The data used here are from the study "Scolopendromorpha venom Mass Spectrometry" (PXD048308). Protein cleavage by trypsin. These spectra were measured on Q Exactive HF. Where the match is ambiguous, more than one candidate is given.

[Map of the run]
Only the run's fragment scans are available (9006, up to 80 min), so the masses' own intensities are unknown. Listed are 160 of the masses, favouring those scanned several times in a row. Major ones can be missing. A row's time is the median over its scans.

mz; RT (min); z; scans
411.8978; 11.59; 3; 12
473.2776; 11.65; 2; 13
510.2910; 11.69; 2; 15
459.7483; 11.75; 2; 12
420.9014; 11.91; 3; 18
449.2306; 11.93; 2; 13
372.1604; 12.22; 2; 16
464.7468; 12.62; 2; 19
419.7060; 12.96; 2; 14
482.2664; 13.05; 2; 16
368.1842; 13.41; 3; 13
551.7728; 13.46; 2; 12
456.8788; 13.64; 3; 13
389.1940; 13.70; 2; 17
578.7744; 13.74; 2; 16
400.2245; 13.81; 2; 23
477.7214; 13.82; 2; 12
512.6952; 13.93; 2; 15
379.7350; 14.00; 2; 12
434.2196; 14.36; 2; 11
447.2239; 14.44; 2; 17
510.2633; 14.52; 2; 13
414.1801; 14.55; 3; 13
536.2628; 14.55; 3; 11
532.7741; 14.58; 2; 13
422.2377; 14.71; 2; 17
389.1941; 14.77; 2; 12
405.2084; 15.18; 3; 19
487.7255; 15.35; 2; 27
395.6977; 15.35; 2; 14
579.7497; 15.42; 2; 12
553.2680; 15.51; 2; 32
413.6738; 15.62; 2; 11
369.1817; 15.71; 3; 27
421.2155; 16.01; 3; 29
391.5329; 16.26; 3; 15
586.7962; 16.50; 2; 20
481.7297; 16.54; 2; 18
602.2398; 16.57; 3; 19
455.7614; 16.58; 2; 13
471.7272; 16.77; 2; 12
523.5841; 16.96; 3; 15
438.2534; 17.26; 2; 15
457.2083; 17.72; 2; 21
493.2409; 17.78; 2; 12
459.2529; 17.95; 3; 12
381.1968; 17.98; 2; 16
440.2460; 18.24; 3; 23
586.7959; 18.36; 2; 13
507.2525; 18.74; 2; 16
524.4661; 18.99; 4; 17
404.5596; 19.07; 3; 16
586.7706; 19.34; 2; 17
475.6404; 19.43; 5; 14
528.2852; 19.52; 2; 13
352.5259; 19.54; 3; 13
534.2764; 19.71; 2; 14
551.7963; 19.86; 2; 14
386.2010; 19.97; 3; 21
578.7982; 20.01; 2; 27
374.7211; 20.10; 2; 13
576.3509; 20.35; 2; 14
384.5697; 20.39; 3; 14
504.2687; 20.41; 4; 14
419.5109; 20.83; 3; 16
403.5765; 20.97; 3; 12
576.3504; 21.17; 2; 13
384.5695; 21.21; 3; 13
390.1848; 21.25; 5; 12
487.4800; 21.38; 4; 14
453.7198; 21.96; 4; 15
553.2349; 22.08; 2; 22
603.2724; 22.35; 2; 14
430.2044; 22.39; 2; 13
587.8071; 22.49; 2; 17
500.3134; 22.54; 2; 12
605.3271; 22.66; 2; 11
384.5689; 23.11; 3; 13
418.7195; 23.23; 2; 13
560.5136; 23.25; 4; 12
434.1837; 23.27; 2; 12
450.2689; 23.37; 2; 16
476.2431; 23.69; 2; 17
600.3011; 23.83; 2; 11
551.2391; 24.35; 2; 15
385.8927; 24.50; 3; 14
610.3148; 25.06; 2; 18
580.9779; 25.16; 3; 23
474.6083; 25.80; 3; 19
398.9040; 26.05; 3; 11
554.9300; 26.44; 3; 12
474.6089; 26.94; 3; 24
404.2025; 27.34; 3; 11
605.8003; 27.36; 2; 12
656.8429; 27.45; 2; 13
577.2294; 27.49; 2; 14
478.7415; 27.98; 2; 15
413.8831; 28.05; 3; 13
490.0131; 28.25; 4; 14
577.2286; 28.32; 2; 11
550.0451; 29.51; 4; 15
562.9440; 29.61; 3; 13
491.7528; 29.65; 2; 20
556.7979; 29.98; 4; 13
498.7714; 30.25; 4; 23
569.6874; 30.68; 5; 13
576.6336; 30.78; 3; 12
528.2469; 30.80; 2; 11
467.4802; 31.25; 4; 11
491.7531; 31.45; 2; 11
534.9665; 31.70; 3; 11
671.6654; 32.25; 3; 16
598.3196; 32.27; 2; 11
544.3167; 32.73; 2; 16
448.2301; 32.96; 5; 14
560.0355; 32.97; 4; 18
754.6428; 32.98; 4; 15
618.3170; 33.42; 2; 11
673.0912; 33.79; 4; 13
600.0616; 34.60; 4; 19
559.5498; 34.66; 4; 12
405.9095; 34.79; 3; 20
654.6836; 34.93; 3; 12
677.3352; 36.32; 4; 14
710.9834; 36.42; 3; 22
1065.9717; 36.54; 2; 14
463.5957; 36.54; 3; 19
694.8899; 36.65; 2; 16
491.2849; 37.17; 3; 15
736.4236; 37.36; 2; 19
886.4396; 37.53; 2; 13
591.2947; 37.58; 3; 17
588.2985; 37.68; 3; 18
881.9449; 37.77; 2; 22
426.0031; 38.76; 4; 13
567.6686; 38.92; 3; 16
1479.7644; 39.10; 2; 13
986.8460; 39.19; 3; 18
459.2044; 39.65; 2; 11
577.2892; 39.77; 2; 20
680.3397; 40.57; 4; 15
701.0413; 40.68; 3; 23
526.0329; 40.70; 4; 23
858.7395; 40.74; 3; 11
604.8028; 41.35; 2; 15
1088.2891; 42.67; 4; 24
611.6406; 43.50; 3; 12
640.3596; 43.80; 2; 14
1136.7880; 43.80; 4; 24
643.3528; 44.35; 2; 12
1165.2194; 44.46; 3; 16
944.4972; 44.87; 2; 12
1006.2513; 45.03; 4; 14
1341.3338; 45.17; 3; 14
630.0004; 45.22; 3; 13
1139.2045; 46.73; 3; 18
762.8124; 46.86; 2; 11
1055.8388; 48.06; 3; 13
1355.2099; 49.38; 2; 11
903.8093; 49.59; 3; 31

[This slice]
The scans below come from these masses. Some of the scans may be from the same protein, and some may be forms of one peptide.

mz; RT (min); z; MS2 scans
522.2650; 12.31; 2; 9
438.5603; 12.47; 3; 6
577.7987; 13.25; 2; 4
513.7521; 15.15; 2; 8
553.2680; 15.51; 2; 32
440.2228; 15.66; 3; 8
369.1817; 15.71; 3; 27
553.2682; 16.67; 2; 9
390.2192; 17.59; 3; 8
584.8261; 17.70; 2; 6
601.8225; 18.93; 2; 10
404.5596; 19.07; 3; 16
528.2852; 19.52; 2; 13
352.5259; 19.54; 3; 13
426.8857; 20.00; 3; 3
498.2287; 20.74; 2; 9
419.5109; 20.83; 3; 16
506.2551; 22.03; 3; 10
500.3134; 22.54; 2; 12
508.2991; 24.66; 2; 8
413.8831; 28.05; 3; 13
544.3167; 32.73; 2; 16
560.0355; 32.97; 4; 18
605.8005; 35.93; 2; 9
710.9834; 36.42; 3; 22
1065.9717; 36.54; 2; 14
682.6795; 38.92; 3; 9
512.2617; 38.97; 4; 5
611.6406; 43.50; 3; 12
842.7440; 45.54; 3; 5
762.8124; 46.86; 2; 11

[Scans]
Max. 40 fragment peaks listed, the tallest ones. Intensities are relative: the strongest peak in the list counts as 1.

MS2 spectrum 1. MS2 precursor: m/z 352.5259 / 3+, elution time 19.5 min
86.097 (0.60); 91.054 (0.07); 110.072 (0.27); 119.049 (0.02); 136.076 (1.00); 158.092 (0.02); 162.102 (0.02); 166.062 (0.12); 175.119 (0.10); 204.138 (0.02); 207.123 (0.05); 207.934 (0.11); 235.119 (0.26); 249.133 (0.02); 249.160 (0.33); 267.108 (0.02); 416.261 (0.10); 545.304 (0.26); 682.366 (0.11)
Fragment annotation: 175.119: y1 +R, 416.261: y3 +LQ, 545.304: y4 +E, 682.366: y5 +H, 158.092: y1-NH3, 249.160: a2, 207.123: internal-PH-CO, 235.119: internal-PH, 267.108: internal-HE, 86.097: Imm-L/I, 110.072: Imm-H, 136.076: Imm-Y
Best candidate: YIPHELQR, probability 0.99

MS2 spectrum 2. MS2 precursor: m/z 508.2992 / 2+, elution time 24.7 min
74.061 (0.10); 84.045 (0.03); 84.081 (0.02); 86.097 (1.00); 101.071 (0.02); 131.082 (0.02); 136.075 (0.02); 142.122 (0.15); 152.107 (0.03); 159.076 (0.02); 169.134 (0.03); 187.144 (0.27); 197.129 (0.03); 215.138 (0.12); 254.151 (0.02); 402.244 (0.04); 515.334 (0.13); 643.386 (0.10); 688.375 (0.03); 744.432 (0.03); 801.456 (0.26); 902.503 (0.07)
Fragment annotation: 402.244: y3 +NRL, 643.386: y5 +QL, 744.432: y6 +T, 801.456: y7 +G, 902.503: y8 +T, 215.138: b2 +LT, 197.129: b2-H2O, 254.151: b3-H2O, 187.144: a2, 131.082: internal-TG-CO, 159.076: internal-TG, 74.061: Imm-T, 84.045: Imm-Q-NH3, 86.097: Imm-L/I, 101.071: Imm-Q
Best candidate: LTGTQLNRL, probability 0.99

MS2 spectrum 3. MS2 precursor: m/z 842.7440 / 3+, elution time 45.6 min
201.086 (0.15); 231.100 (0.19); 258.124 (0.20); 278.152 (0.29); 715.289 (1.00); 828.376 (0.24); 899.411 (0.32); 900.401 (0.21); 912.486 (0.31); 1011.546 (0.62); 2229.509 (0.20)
Fragment annotation: 278.152: y2 +MK, 715.289: y6, 828.376: y7 +I, 899.411: y8 +A, 912.486: b8, 1011.546: b9 +V, 201.086: internal-AE, 258.124: internal-WA
Best candidate: VIGHYTQLVWAETEAIGC(cam)GYMK, probability 0.90

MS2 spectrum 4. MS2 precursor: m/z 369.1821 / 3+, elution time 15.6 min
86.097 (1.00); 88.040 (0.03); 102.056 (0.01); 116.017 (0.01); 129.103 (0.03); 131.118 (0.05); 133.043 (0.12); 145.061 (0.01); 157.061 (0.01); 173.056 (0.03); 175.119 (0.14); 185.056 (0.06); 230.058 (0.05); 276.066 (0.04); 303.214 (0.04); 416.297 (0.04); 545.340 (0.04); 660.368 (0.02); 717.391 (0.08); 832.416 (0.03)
Fragment annotation: 175.119: y1 +R, 303.214: y2 +K, 416.297: y3 +L, 545.340: y4 +E, 660.368: y5 +D, 717.391: y6 +G, 832.416: y7 +D, 145.061: internal-DG-CO, 173.056: internal-DG, 276.066: internal-C(cam)D, 86.097: Imm-L/I, 88.040: Imm-D, 102.056: Imm-E, 133.043: Imm-C(cam)
Best candidate: IC(cam)DGDELKR, probability 0.99

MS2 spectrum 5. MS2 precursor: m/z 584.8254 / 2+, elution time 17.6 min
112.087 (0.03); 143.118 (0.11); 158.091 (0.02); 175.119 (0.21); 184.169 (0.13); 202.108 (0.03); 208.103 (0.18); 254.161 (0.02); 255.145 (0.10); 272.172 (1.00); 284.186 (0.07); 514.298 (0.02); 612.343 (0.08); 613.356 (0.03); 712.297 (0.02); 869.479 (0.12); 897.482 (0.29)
Fragment annotation: 175.119: y1 +R, 272.172: y2 +P, 514.298: y4 +IE, 897.482: b8, 158.091: y1-NH3, 254.161: y2-H2O, 255.145: y2-NH3, 143.118: a2, 869.479: a8, 112.087: Imm-R-NH3
Best candidate: AVDNRVIEPR, probability 0.90

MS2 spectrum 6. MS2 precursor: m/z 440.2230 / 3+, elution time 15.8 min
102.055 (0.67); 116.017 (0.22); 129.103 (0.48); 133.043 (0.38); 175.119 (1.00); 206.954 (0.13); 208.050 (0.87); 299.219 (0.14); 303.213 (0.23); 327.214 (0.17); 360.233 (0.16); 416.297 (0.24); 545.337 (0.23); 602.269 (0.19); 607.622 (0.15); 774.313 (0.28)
Compared with scan 4, this peptide measures about 213.12 Da heavier. Shared peaks include scan 4's y1, y2, y3 and y4.
Fragment annotation: 175.119: y1 +R, 303.213: y2 +K, 416.297: y3 +L, 545.337: y4 +E, 327.214: b2 +(cam)-RI, 602.269: b4 +C(cam)D, 774.313: b6 +GD, 299.219: a2, 102.055: Imm-E, 133.043: Imm-C(cam)
Best candidate: (cam)-RIC(cam)DGDELKR, probability 0.65

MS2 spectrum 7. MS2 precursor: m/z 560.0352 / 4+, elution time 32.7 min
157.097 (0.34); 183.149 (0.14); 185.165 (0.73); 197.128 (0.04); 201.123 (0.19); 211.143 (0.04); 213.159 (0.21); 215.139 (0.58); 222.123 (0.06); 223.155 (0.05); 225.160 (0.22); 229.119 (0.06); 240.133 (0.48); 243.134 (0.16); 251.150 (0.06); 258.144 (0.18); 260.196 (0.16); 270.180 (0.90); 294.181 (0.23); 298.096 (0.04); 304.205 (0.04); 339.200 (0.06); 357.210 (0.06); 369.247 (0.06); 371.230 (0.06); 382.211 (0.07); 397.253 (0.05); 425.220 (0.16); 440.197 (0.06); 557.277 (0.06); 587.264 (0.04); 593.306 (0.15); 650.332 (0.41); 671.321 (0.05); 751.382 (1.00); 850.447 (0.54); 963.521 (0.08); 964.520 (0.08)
Fragment annotation: 260.196: y2 +IK, 397.253: y3 +H, 557.277: y4 +C(cam), 671.321: y5 +N, 243.134: b2 +IE, 371.230: b3 +K, 215.139: a2
Best candidate: IEKVEILRDFYC(cam)NC(cam)HIK, probability 0.90
Further peaks fit a co-eluting peptide: GVIVTGPAMFK (2+, m/z 560.31): 157.097: b2, 270.180: b3, 294.181: y2, 369.247: b4, 425.220: y3, 593.306: y5, 650.332: y6, 751.382: y7, 850.447: y8

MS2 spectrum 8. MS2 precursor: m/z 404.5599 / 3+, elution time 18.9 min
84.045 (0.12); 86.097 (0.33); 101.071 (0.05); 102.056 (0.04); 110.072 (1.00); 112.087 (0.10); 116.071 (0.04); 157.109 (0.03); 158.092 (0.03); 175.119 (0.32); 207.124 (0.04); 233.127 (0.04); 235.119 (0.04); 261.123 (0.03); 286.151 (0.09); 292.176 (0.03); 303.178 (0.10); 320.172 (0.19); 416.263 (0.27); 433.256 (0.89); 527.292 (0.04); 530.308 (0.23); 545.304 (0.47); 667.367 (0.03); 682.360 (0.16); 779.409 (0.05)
Relative to scan 1, this peptide measures about 156.10 Da heavier. The peaks in common include scan 1's y1, y3, y4 and y5.
Fragment annotation: 175.119: y1 +R, 303.178: y2 +Q, 416.263: y3 +L, 545.304: y4 +E, 682.360: y5 +H, 779.409: y6 +P, 320.172: b2 +RY, 433.256: b3 +I, 530.308: b4 +P, 667.367: b5 +H, 157.109: y1-H2O, 158.092: y1-NH3, 286.151: y2-NH3, 527.292: y4-H2O, 292.176: a2, 207.124: internal-PH-CO, 235.119: internal-PH, 84.045: Imm-E-H2O, 86.097: Imm-L/I, 101.071: Imm-Q, 102.056: Imm-E, 110.072: Imm-H, 112.087: Imm-R-NH3
Best candidate: RYIPHELQR, probability 0.99

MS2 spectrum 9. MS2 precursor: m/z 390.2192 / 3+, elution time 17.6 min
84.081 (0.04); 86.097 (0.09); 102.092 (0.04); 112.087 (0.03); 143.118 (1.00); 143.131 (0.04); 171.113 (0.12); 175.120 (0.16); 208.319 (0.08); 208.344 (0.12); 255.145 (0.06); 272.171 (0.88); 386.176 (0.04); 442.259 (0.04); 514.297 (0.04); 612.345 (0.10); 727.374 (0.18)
Same neutral mass as scan 5, in a different charge state and at about the same time. The peaks in common include scan 5's y1, y2 and y4.
Fragment annotation: 175.120: y1 +R, 272.171: y2 +P, 514.297: y4 +IE, 442.259: y7++ +NRV, 171.113: b2 +AV, 255.145: y2-NH3, 143.118: a2, 386.176: internal-DNR, 86.097: Imm-L/I, 112.087: Imm-R-NH3
Best candidate: AVDNRVIEPR, probability 0.99

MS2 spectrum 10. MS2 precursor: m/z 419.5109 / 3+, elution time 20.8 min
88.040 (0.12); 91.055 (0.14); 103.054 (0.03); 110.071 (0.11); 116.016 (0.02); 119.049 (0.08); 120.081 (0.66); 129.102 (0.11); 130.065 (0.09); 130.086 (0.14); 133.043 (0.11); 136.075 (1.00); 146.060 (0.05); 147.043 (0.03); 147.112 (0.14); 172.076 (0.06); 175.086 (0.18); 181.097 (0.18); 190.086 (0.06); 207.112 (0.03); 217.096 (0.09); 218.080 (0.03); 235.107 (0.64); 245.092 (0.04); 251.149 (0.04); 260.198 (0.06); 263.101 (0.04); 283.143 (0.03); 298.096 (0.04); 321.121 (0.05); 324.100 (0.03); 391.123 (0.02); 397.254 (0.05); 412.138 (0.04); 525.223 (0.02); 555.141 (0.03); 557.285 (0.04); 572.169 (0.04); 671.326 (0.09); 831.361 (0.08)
Relative to scan 7, the neutral mass is about 980.60 Da lighter. Recurring here: that scan's y2, y3, y4 and y5.
Fragment annotation: 147.112: y1 +K, 260.198: y2 +I, 397.254: y3 +H, 557.285: y4 +C(cam), 671.326: y5 +N, 831.361: y6 +C(cam), 263.101: b2 +DF, 129.102: y1-H2O, 130.086: y1-NH3, 245.092: b2-H2O, 88.040: a1, 235.107: a2, 251.149: internal-HI, 298.096: internal-C(cam)H, 324.100: internal-YC(cam), 412.138: internal-NC(cam)H, 525.223: internal-NC(cam)HI, 572.169: internal-C(cam)NC(cam)H, 110.071: Imm-H, 120.081: Imm-F, 133.043: Imm-C(cam), 136.075: Imm-Y
Best candidate: DFYC(cam)NC(cam)HIK, probability 0.99

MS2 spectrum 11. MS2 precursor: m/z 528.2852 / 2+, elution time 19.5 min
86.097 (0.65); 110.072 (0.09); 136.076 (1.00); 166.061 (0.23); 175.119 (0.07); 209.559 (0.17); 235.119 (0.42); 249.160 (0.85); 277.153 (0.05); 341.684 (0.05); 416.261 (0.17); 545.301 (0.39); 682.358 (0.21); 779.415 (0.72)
The same neutral mass as scan 1, at another charge and at about the same time. Shared peaks include that scan's y1, y3, y4 and y5.
Fragment annotation: 175.119: y1 +R, 416.261: y3 +LQ, 545.301: y4 +E, 682.358: y5 +H, 341.684: y5++, 779.415: y6 +P, 277.153: b2 +YI, 249.160: a2, 235.119: internal-PH, 86.097: Imm-L/I, 110.072: Imm-H, 136.076: Imm-Y
Best candidate: YIPHELQR, probability 0.99

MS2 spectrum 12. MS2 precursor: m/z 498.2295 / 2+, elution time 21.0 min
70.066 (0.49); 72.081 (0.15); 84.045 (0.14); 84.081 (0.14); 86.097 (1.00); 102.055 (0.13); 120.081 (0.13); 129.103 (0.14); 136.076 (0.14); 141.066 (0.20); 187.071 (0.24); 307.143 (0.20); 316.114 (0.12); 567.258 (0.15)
Fragment annotation: 307.143: y2 +C(cam)K, 567.258: y4 +PY, 187.071: b2 +AD, 316.114: b3 +E, 129.103: y1-H2O, 70.066: Imm-P, 84.045: Imm-E-H2O, 84.081: Imm-K-NH3, 86.097: Imm-L/I, 102.055: Imm-E, 136.076: Imm-Y
Best candidate: ADELPYC(cam)K, probability 0.99

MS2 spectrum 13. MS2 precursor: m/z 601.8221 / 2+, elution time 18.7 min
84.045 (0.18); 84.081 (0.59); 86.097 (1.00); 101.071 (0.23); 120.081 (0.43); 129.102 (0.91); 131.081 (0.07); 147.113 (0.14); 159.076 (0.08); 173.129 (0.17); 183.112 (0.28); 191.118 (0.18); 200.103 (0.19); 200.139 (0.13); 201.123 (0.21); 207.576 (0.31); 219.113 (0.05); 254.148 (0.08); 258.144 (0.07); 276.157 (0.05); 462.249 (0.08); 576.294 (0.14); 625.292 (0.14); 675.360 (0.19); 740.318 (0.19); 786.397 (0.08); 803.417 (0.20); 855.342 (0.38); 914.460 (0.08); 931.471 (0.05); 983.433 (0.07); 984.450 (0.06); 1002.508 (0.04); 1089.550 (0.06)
Fragment annotation: 147.113: y1 +K, 276.157: y2 +E, 462.249: y4 +SV, 576.294: y5 +N, 675.360: y6 +V, 803.417: y7 +Q, 931.471: y8 +Q, 1002.508: y9 +A, 1089.550: y10 +S, 201.123: b2 +LS, 129.102: y1-H2O, 258.144: y2-H2O, 786.397: y7-NH3, 914.460: y8-NH3, 183.112: b2-H2O, 254.148: b3-H2O, 173.129: a2, 131.081: internal-SA-CO, 159.076: internal-SA, 200.103: internal-AQ, 84.045: Imm-E-H2O, 84.081: Imm-K-NH3, 86.097: Imm-L/I, 101.071: Imm-Q
Best candidate: LSAQQVNSVEK, probability 0.99

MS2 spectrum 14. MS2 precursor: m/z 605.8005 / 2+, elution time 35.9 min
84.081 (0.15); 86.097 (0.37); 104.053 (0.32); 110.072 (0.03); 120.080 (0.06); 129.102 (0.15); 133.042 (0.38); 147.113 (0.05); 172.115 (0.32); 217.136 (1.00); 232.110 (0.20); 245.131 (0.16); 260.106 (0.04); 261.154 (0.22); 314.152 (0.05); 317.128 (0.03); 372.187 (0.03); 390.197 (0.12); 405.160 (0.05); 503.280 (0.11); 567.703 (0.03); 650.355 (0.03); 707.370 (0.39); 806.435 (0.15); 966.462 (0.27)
Fragment annotation: nothing assigned
Best candidate: no confident match

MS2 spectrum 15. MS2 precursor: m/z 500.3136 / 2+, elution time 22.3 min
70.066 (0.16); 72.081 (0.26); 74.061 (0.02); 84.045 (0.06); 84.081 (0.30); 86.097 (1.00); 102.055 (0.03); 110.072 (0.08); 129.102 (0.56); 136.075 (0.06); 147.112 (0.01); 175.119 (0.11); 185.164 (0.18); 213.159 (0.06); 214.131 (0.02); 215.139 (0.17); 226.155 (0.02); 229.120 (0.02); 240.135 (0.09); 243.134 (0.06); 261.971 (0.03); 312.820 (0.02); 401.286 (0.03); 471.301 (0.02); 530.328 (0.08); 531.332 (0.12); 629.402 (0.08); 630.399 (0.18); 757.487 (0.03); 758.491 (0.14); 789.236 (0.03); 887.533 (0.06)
Fragment annotation: 175.119: y1 +R, 401.286: y3 +IL, 530.328: y4 +E, 629.402: y5 +V, 757.487: y6 +K, 243.134: b2 +IE, 215.139: a2, 229.120: internal-VE, 72.081: Imm-V, 84.045: Imm-E-H2O, 84.081: Imm-K-NH3, 86.097: Imm-L/I, 102.055: Imm-E
Best candidate: IEKVEILR, probability 0.99

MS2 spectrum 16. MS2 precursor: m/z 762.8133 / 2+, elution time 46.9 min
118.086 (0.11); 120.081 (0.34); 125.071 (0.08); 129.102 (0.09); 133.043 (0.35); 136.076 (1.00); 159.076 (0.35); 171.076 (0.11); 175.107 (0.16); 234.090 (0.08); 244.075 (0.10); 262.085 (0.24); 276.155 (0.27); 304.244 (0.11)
Fragment annotation: 118.086: y1 +V, 175.107: y2 +G, 276.155: y3 +T, 262.085: b2 +C(cam)T, 244.075: b2-H2O, 133.043: a1, 234.090: a2, 159.076: internal-TG, 120.081: Imm-F, 136.076: Imm-Y
Best candidate: C(cam)TMSDLFYAC(cam)TGV, probability 0.90

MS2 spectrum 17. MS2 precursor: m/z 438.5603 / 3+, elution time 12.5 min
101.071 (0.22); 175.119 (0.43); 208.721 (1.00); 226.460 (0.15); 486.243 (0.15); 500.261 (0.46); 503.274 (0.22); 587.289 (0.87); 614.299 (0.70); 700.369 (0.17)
Fragment annotation: 175.119: y1 +R, 500.261: y4 +STH, 587.289: y5 +S, 700.369: y6 +L, 486.243: b4, 614.299: b5 +Q, 101.071: Imm-Q
Best candidate: NRQSQLSSTHR, probability 0.99

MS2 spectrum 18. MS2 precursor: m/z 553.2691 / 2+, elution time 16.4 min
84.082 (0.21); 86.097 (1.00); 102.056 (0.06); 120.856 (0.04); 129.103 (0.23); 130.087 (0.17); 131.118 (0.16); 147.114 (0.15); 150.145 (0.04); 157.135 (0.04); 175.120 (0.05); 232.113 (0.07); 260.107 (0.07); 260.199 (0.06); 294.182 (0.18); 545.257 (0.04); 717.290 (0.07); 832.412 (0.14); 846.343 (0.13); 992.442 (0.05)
Fragment annotation: 147.114: y1 +K, 260.199: y2 +L, 545.257: b4, 717.290: b6 +GD, 846.343: b7 +E, 129.103: y1-H2O, 130.087: y1-NH3, 84.082: Imm-K-NH3, 86.097: Imm-L/I, 102.056: Imm-E
Best candidate: RIC(cam)DGDELK, probability 0.99

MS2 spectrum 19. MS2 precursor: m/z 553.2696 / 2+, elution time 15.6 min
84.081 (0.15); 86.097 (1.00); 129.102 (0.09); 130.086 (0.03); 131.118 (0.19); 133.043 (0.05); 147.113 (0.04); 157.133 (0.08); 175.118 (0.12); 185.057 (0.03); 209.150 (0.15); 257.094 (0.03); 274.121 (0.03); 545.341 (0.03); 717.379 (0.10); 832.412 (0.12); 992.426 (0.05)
The same neutral mass as scan 4, in a different charge state and at about the same time. Shared peaks include that scan's y1, y4 and y7.
Fragment annotation: 175.118: y1 +R, 545.341: y4 +ELK, 832.412: y7 +DGD, 274.121: b2 +IC(cam), 84.081: Imm-K-NH3, 86.097: Imm-L/I, 133.043: Imm-C(cam)
Best candidate: IC(cam)DGDELKR, probability 0.99

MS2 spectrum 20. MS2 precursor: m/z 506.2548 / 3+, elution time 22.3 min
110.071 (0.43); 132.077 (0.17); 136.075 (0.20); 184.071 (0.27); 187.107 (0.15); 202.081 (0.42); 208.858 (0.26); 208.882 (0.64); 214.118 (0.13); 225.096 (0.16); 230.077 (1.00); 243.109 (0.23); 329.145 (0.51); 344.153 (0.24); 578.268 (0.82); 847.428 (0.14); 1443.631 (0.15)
Fragment annotation: 344.153: y3 +SHT, 578.268: y5 +PH, 847.428: y8 +GLV, 230.077: b2 +ND, 329.145: b3 +V, 202.081: a2, 214.118: internal-VN, 225.096: internal-HS, 243.109: internal-NQ, 110.071: Imm-H
Best candidate: NDVVNQGLVPHSHT, probability 0.90

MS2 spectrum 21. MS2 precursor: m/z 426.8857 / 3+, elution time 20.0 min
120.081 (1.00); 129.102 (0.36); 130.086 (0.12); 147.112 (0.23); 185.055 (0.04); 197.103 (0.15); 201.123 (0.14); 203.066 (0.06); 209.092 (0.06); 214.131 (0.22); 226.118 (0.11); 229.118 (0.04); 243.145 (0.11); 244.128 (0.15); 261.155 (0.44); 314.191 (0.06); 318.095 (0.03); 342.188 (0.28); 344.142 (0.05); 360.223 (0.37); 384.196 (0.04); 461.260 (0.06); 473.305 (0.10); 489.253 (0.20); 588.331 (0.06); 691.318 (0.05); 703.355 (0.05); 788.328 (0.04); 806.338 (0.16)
Fragment annotation: 147.112: y1 +K, 261.155: y2 +N, 360.223: y3 +V, 473.305: y4 +I, 588.331: y5 +D, 703.355: y6 +D, 214.131: b2 +GR, 342.188: b3 +Q, 489.253: b4 +F, 691.318: b6 +SD, 806.338: b7 +D, 129.102: y1-H2O, 130.086: y1-NH3, 243.145: y2-H2O, 244.128: y2-NH3, 197.103: b2-NH3, 788.328: b7-H2O, 314.191: a3, 461.260: a4, 185.055: internal-SD-H2O, 201.123: internal-DI-CO, 203.066: internal-SD, 229.118: internal-DI, 318.095: internal-SDD, 344.142: internal-DDI, 120.081: Imm-F
Best candidate: GRQFSDDIVNK, probability 0.99

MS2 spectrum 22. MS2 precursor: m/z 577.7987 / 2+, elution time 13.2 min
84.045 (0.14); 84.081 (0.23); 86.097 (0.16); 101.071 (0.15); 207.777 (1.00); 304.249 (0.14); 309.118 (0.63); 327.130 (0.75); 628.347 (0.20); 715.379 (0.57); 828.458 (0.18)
Fragment annotation: 628.347: y5, 715.379: y6 +S, 828.458: y7 +L, 327.130: b3 +(pyro)-QSQ, 309.118: b3-H2O, 84.045: a1, 84.081: Imm-K-NH3, 86.097: Imm-L/I, 101.071: Imm-Q
Best candidate: (pyro)-QSQLSSTHRK, probability 0.90

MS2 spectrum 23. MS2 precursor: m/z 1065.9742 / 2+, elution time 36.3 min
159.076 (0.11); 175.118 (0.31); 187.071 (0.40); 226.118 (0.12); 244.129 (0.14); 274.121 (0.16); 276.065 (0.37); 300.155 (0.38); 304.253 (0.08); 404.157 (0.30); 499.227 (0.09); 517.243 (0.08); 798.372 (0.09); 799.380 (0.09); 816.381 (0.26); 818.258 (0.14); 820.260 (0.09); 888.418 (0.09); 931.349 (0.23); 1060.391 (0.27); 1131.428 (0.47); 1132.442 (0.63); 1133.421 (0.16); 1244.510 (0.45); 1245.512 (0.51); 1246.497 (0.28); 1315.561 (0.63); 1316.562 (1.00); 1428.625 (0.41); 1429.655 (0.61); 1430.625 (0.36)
Fragment annotation: 175.118: y1 +R, 818.258: y5, 931.349: y6 +L, 1060.391: y7 +E, 1131.428: y8 +A, 1244.510: y9 +L, 1315.561: y10 +A, 1428.625: y11 +L, 187.071: b2 +GE, 300.155: b3 +I, 816.381: b7, 798.372: b7-H2O, 799.380: b7-NH3, 159.076: a2, 244.129: internal-DK, 274.121: internal-IC(cam), 276.065: internal-C(cam)D, 404.157: internal-C(cam)DK, 517.243: internal-IC(cam)DK, 1245.512: y9 isotope, 1316.562: y10 isotope
Best candidate: GEIC(cam)DKLALAELC(cam)C(cam)YC(cam)R, probability 0.99

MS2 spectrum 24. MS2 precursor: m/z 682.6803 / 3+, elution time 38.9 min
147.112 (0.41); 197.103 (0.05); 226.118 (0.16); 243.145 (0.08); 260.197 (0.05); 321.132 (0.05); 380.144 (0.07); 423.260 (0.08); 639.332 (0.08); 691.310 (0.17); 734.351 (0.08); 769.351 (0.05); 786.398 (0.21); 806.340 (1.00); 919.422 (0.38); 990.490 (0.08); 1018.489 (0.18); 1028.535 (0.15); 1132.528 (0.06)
Compared with scan 21, the neutral mass is about 767.38 Da heavier. Shared peaks include that scan's b6, b7 and y1. Moved by the same mass: scan 21's y2 to 1028.535 (y8 here).
Fragment annotation: 147.112: y1 +K, 260.197: y2 +L, 423.260: y3 +Y, 639.332: y5 +TD, 786.398: y6 +F, 1028.535: y8 +NK, 691.310: b6, 806.340: b7 +D, 919.422: b8 +I, 1018.489: b9 +V, 1132.528: b10 +N, 197.103: b2-NH3, 990.490: a9, 243.145: internal-NK, 380.144: internal-TDY
Best candidate: GRQFSDDIVNKFTDYLK, probability 0.99

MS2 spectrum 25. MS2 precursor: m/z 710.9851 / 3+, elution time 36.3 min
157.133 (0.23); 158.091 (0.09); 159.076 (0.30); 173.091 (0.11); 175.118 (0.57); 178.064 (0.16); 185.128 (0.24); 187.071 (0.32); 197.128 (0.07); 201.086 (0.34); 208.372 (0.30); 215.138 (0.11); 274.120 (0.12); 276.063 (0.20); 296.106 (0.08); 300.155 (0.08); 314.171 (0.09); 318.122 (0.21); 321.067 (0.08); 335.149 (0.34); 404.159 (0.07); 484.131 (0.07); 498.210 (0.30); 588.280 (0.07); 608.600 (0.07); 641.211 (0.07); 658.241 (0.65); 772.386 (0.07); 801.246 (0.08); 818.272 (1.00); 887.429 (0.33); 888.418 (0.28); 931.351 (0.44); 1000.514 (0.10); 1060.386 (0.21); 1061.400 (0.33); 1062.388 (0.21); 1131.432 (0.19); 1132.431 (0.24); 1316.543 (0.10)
The same neutral mass as scan 23, in a different charge state and at about the same time. The peaks in common include that scan's b2, b3, y1, y5, y6, y7 and y8.
Fragment annotation: 175.118: y1 +R, 335.149: y2 +C(cam), 498.210: y3 +Y, 658.241: y4 +C(cam), 818.272: y5 +C(cam), 931.351: y6 +L, 1060.386: y7 +E, 1131.432: y8 +A, 187.071: b2 +GE, 300.155: b3 +I, 887.429: b8, 1000.514: b9 +L, 158.091: y1-NH3, 318.122: y2-NH3, 641.211: y4-NH3, 801.246: y5-NH3, 159.076: a2, 157.133: internal-LA-CO, 173.091: internal-AE-CO, 185.128: internal-LA, 201.086: internal-AE, 274.120: internal-IC(cam), 276.063: internal-C(cam)D, 314.171: internal-LAE, 321.067: internal-C(cam)C(cam), 404.159: internal-C(cam)DK, 484.131: internal-C(cam)C(cam)Y, 1132.431: y8 isotope
Best candidate: GEIC(cam)DKLALAELC(cam)C(cam)YC(cam)R, probability 0.99

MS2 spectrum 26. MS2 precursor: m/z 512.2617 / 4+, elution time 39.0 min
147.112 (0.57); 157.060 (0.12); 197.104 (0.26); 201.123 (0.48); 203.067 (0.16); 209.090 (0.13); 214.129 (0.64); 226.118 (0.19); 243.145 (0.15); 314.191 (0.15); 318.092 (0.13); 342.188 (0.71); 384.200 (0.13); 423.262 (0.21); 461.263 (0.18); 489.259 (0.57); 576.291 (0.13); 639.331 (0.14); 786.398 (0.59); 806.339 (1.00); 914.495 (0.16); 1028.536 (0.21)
The same neutral mass as scan 24, in a different charge state and at about the same time. Shared peaks include scan 24's b7, y1, y3, y5, y6 and y8.
Fragment annotation: 147.112: y1 +K, 423.262: y3 +YL, 639.331: y5 +TD, 786.398: y6 +F, 914.495: y7 +K, 1028.536: y8 +N, 214.129: b2 +GR, 342.188: b3 +Q, 489.259: b4 +F, 576.291: b5 +S, 806.339: b7 +DD, 197.104: b2-NH3, 314.191: a3, 461.263: a4, 203.067: internal-SD, 243.145: internal-NK, 318.092: internal-SDD
Best candidate: GRQFSDDIVNKFTDYLK, probability 0.99

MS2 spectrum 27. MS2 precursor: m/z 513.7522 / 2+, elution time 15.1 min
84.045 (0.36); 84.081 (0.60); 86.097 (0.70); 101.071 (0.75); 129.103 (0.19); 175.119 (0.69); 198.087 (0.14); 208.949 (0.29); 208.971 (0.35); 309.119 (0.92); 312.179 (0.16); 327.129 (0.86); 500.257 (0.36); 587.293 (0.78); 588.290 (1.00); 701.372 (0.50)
Relative to scan 22, the neutral mass is about 128.09 Da lighter. Recurring here: scan 22's b3. Shifted by that mass: scan 22's y5 to 500.257 (y4 here), y6 to 587.293 (y5 here).
Fragment annotation: 175.119: y1 +R, 312.179: y2 +H, 500.257: y4 +ST, 587.293: y5 +S, 327.129: b3 +(pyro)-QSQ, 309.119: b3-H2O, 84.045: a1, 86.097: Imm-L/I, 101.071: Imm-Q
Best candidate: (pyro)-QSQLSSTHR, probability 0.99

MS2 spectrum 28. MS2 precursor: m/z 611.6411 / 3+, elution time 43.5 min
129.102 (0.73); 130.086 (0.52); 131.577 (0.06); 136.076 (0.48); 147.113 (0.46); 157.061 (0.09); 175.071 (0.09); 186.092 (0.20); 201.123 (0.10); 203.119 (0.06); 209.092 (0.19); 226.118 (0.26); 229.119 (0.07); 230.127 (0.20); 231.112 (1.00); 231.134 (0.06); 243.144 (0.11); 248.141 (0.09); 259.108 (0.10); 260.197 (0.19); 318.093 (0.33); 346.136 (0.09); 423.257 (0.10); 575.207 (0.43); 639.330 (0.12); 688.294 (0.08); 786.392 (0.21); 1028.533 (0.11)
Relative to scan 26, this peptide measures about 213.12 Da lighter. Recurring here: scan 26's y1, y3, y5, y6 and y8.
Fragment annotation: 147.113: y1 +K, 260.197: y2 +L, 423.257: y3 +Y, 639.330: y5 +TD, 786.392: y6 +F, 1028.533: y8 +NK, 129.102: y1-H2O, 130.086: y1-NH3, 259.108: b2-NH3, 346.136: b3-NH3, 575.207: b5-H2O, 688.294: b6-H2O, 248.141: a2, 243.144: internal-NK, 318.093: internal-SDD, 136.076: Imm-Y
Best candidate: QFSDDIVNKFTDYLK, probability 0.90

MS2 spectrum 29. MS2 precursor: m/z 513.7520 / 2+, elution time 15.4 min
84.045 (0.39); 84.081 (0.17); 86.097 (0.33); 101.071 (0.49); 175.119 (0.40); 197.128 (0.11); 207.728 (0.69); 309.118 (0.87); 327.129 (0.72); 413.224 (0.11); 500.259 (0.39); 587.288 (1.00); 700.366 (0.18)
The same precursor as scan 27 and at about the same time. The peaks in common include scan 27's b3, y1, y4 and y5.
Fragment annotation: 175.119: y1 +R, 413.224: y3 +TH, 500.259: y4 +S, 587.288: y5 +S, 700.366: y6 +L, 327.129: b3 +(pyro)-QSQ, 309.118: b3-H2O, 84.045: a1, 86.097: Imm-L/I, 101.071: Imm-Q
Best candidate: (pyro)-QSQLSSTHR, probability 0.99

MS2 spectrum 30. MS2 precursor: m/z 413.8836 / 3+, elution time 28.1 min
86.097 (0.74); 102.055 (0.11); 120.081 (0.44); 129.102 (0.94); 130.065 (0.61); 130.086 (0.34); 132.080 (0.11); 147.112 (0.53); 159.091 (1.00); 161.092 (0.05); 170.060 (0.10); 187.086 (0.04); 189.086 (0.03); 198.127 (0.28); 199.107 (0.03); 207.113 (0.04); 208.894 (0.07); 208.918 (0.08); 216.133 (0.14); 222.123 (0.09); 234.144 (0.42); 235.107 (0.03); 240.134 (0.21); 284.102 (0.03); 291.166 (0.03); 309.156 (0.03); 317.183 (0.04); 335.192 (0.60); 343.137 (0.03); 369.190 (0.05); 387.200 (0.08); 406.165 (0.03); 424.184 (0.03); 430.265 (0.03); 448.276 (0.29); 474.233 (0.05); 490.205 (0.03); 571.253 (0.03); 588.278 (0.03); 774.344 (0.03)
Fragment annotation: nothing assigned
Best candidate: unidentified

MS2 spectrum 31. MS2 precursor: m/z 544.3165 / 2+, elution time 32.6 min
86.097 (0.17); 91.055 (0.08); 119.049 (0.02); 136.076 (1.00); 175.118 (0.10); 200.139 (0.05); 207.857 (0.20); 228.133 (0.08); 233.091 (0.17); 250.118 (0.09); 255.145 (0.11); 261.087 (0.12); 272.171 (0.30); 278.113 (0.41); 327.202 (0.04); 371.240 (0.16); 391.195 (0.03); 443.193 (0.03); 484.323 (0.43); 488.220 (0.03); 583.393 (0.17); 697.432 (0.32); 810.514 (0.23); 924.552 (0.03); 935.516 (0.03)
Fragment annotation: 175.118: y1 +R, 272.171: y2 +P, 371.240: y3 +V, 484.323: y4 +I, 583.393: y5 +V, 697.432: y6 +N, 810.514: y7 +L, 924.552: y8 +N, 278.113: b2 +YN, 391.195: b3 +L, 255.145: y2-NH3, 261.087: b2-NH3, 488.220: b4-NH3, 250.118: a2, 200.139: internal-NL-CO, 228.133: internal-NL, 327.202: internal-LNV, 86.097: Imm-L/I, 136.076: Imm-Y
Best candidate: YNLNVIVPR, probability 0.99

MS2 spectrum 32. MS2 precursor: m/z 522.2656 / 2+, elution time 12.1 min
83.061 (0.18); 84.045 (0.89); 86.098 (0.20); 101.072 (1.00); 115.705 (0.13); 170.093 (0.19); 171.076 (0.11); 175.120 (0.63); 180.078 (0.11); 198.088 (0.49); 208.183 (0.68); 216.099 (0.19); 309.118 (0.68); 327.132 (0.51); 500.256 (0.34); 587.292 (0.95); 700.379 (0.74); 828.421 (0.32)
Compared with scan 27, the neutral mass is about 17.03 Da heavier. The peaks in common include scan 27's y1, y4 and y5.
Fragment annotation: 175.120: y1 +R, 500.256: y4 +STH, 587.292: y5 +S, 700.379: y6 +L, 216.099: b2 +QS, 198.088: b2-H2O, 327.132: b3-NH3, 101.072: a1, 84.045: Imm-Q-NH3, 86.098: Imm-L/I
Best candidate: QSQLSSTHR, probability 0.99

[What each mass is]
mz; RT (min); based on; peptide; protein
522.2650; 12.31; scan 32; QSQLSSTHR; Venom protein (A0A646QJ12)
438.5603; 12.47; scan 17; NRQSQLSSTHR; Venom protein (A0A646QJ12)
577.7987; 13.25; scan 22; (pyro)-QSQLSSTHRK; Venom protein (A0A646QJ12)
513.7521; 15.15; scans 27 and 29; (pyro)-QSQLSSTHR; Venom protein (A0A646QJ12)
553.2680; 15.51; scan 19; IC(cam)DGDELKR; Venom protein (A0A646QJ12)
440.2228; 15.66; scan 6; (cam)-RIC(cam)DGDELKR (uncertain); Venom protein (A0A646QJ12), if the peptide is right
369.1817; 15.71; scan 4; IC(cam)DGDELKR; Venom protein (A0A646QJ12)
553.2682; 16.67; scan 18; RIC(cam)DGDELK; Venom protein (A0A646QJ12)
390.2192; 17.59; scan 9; AVDNRVIEPR; Venom protein (A0A646QJ12)
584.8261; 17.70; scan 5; AVDNRVIEPR; Venom protein (A0A646QJ12)
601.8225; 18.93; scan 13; LSAQQVNSVEK; Venom protein (A0A646QDA2)
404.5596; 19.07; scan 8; RYIPHELQR; Venom protein (A0A646QDA2)
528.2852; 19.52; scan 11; YIPHELQR; Venom protein (A0A646QDA2)
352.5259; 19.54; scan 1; YIPHELQR; Venom protein (A0A646QDA2)
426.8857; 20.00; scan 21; GRQFSDDIVNK; Venom protein (A0A646QEM9)
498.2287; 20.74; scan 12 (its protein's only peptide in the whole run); ADELPYC(cam)K; Venom protein (A0A646QCA9) (rests on one peptide)
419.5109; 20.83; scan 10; DFYC(cam)NC(cam)HIK; SLPTX15 (A0A646QDX6)
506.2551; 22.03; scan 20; NDVVNQGLVPHSHT; Venom protein (A0A646QDA2)
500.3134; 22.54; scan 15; IEKVEILR; SLPTX15 (A0A646QDX6)
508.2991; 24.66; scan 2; LTGTQLNRL; Venom protein (A0A646QJ12)
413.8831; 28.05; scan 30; unknown; -
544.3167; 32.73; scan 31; YNLNVIVPR; Venom protein (A0A646QJ12)
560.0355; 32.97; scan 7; IEKVEILRDFYC(cam)NC(cam)HIK; SLPTX15 (A0A646QDX6)
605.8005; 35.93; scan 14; unknown; -
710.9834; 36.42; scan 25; GEIC(cam)DKLALAELC(cam)C(cam)YC(cam)R; Venom protein (A0A646QJ12)
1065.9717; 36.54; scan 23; GEIC(cam)DKLALAELC(cam)C(cam)YC(cam)R; Venom protein (A0A646QJ12)
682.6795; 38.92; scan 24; GRQFSDDIVNKFTDYLK; Venom protein (A0A646QEM9)
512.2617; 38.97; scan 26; GRQFSDDIVNKFTDYLK; Venom protein (A0A646QEM9)
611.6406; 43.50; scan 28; QFSDDIVNKFTDYLK; Venom protein (A0A646QEM9)
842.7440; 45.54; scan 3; VIGHYTQLVWAETEAIGC(cam)GYMK; Cysteine-rich venom protein (A0A646QDZ6)
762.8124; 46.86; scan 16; C(cam)TMSDLFYAC(cam)TGV; Venom protein (A0A646QJ12)

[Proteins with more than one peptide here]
- Scans 1, 8, 11, 13 and 20: 4 peptides of Venom protein (A0A646QDA2, Hemiscolopendra marginata). These scans cover residues 27-49 and 82-92 of its 98 residues.
- Scans 2, 4, 5, 9, 16, 17, 18, 19, 22, 23, 25, 27, 29, 31 and 32: 10 peptides of Venom protein (A0A646QJ12, Hemiscolopendra marginata). These scans cover residues 30-39, 53-83, 93-101 and 104-133 of its 133 residues. Scan 6 may belong here too.
- Scans 7, 10 and 15: 3 peptides of SLPTX15 (A0A646QDX6, Hemiscolopendra marginata). These scans cover residues 58-74 of its 76 residues.
- Scans 21, 24, 26 and 28: 3 peptides of Venom protein (A0A646QEM9, Hemiscolopendra marginata). These scans cover residues 142-158 of its 178 residues.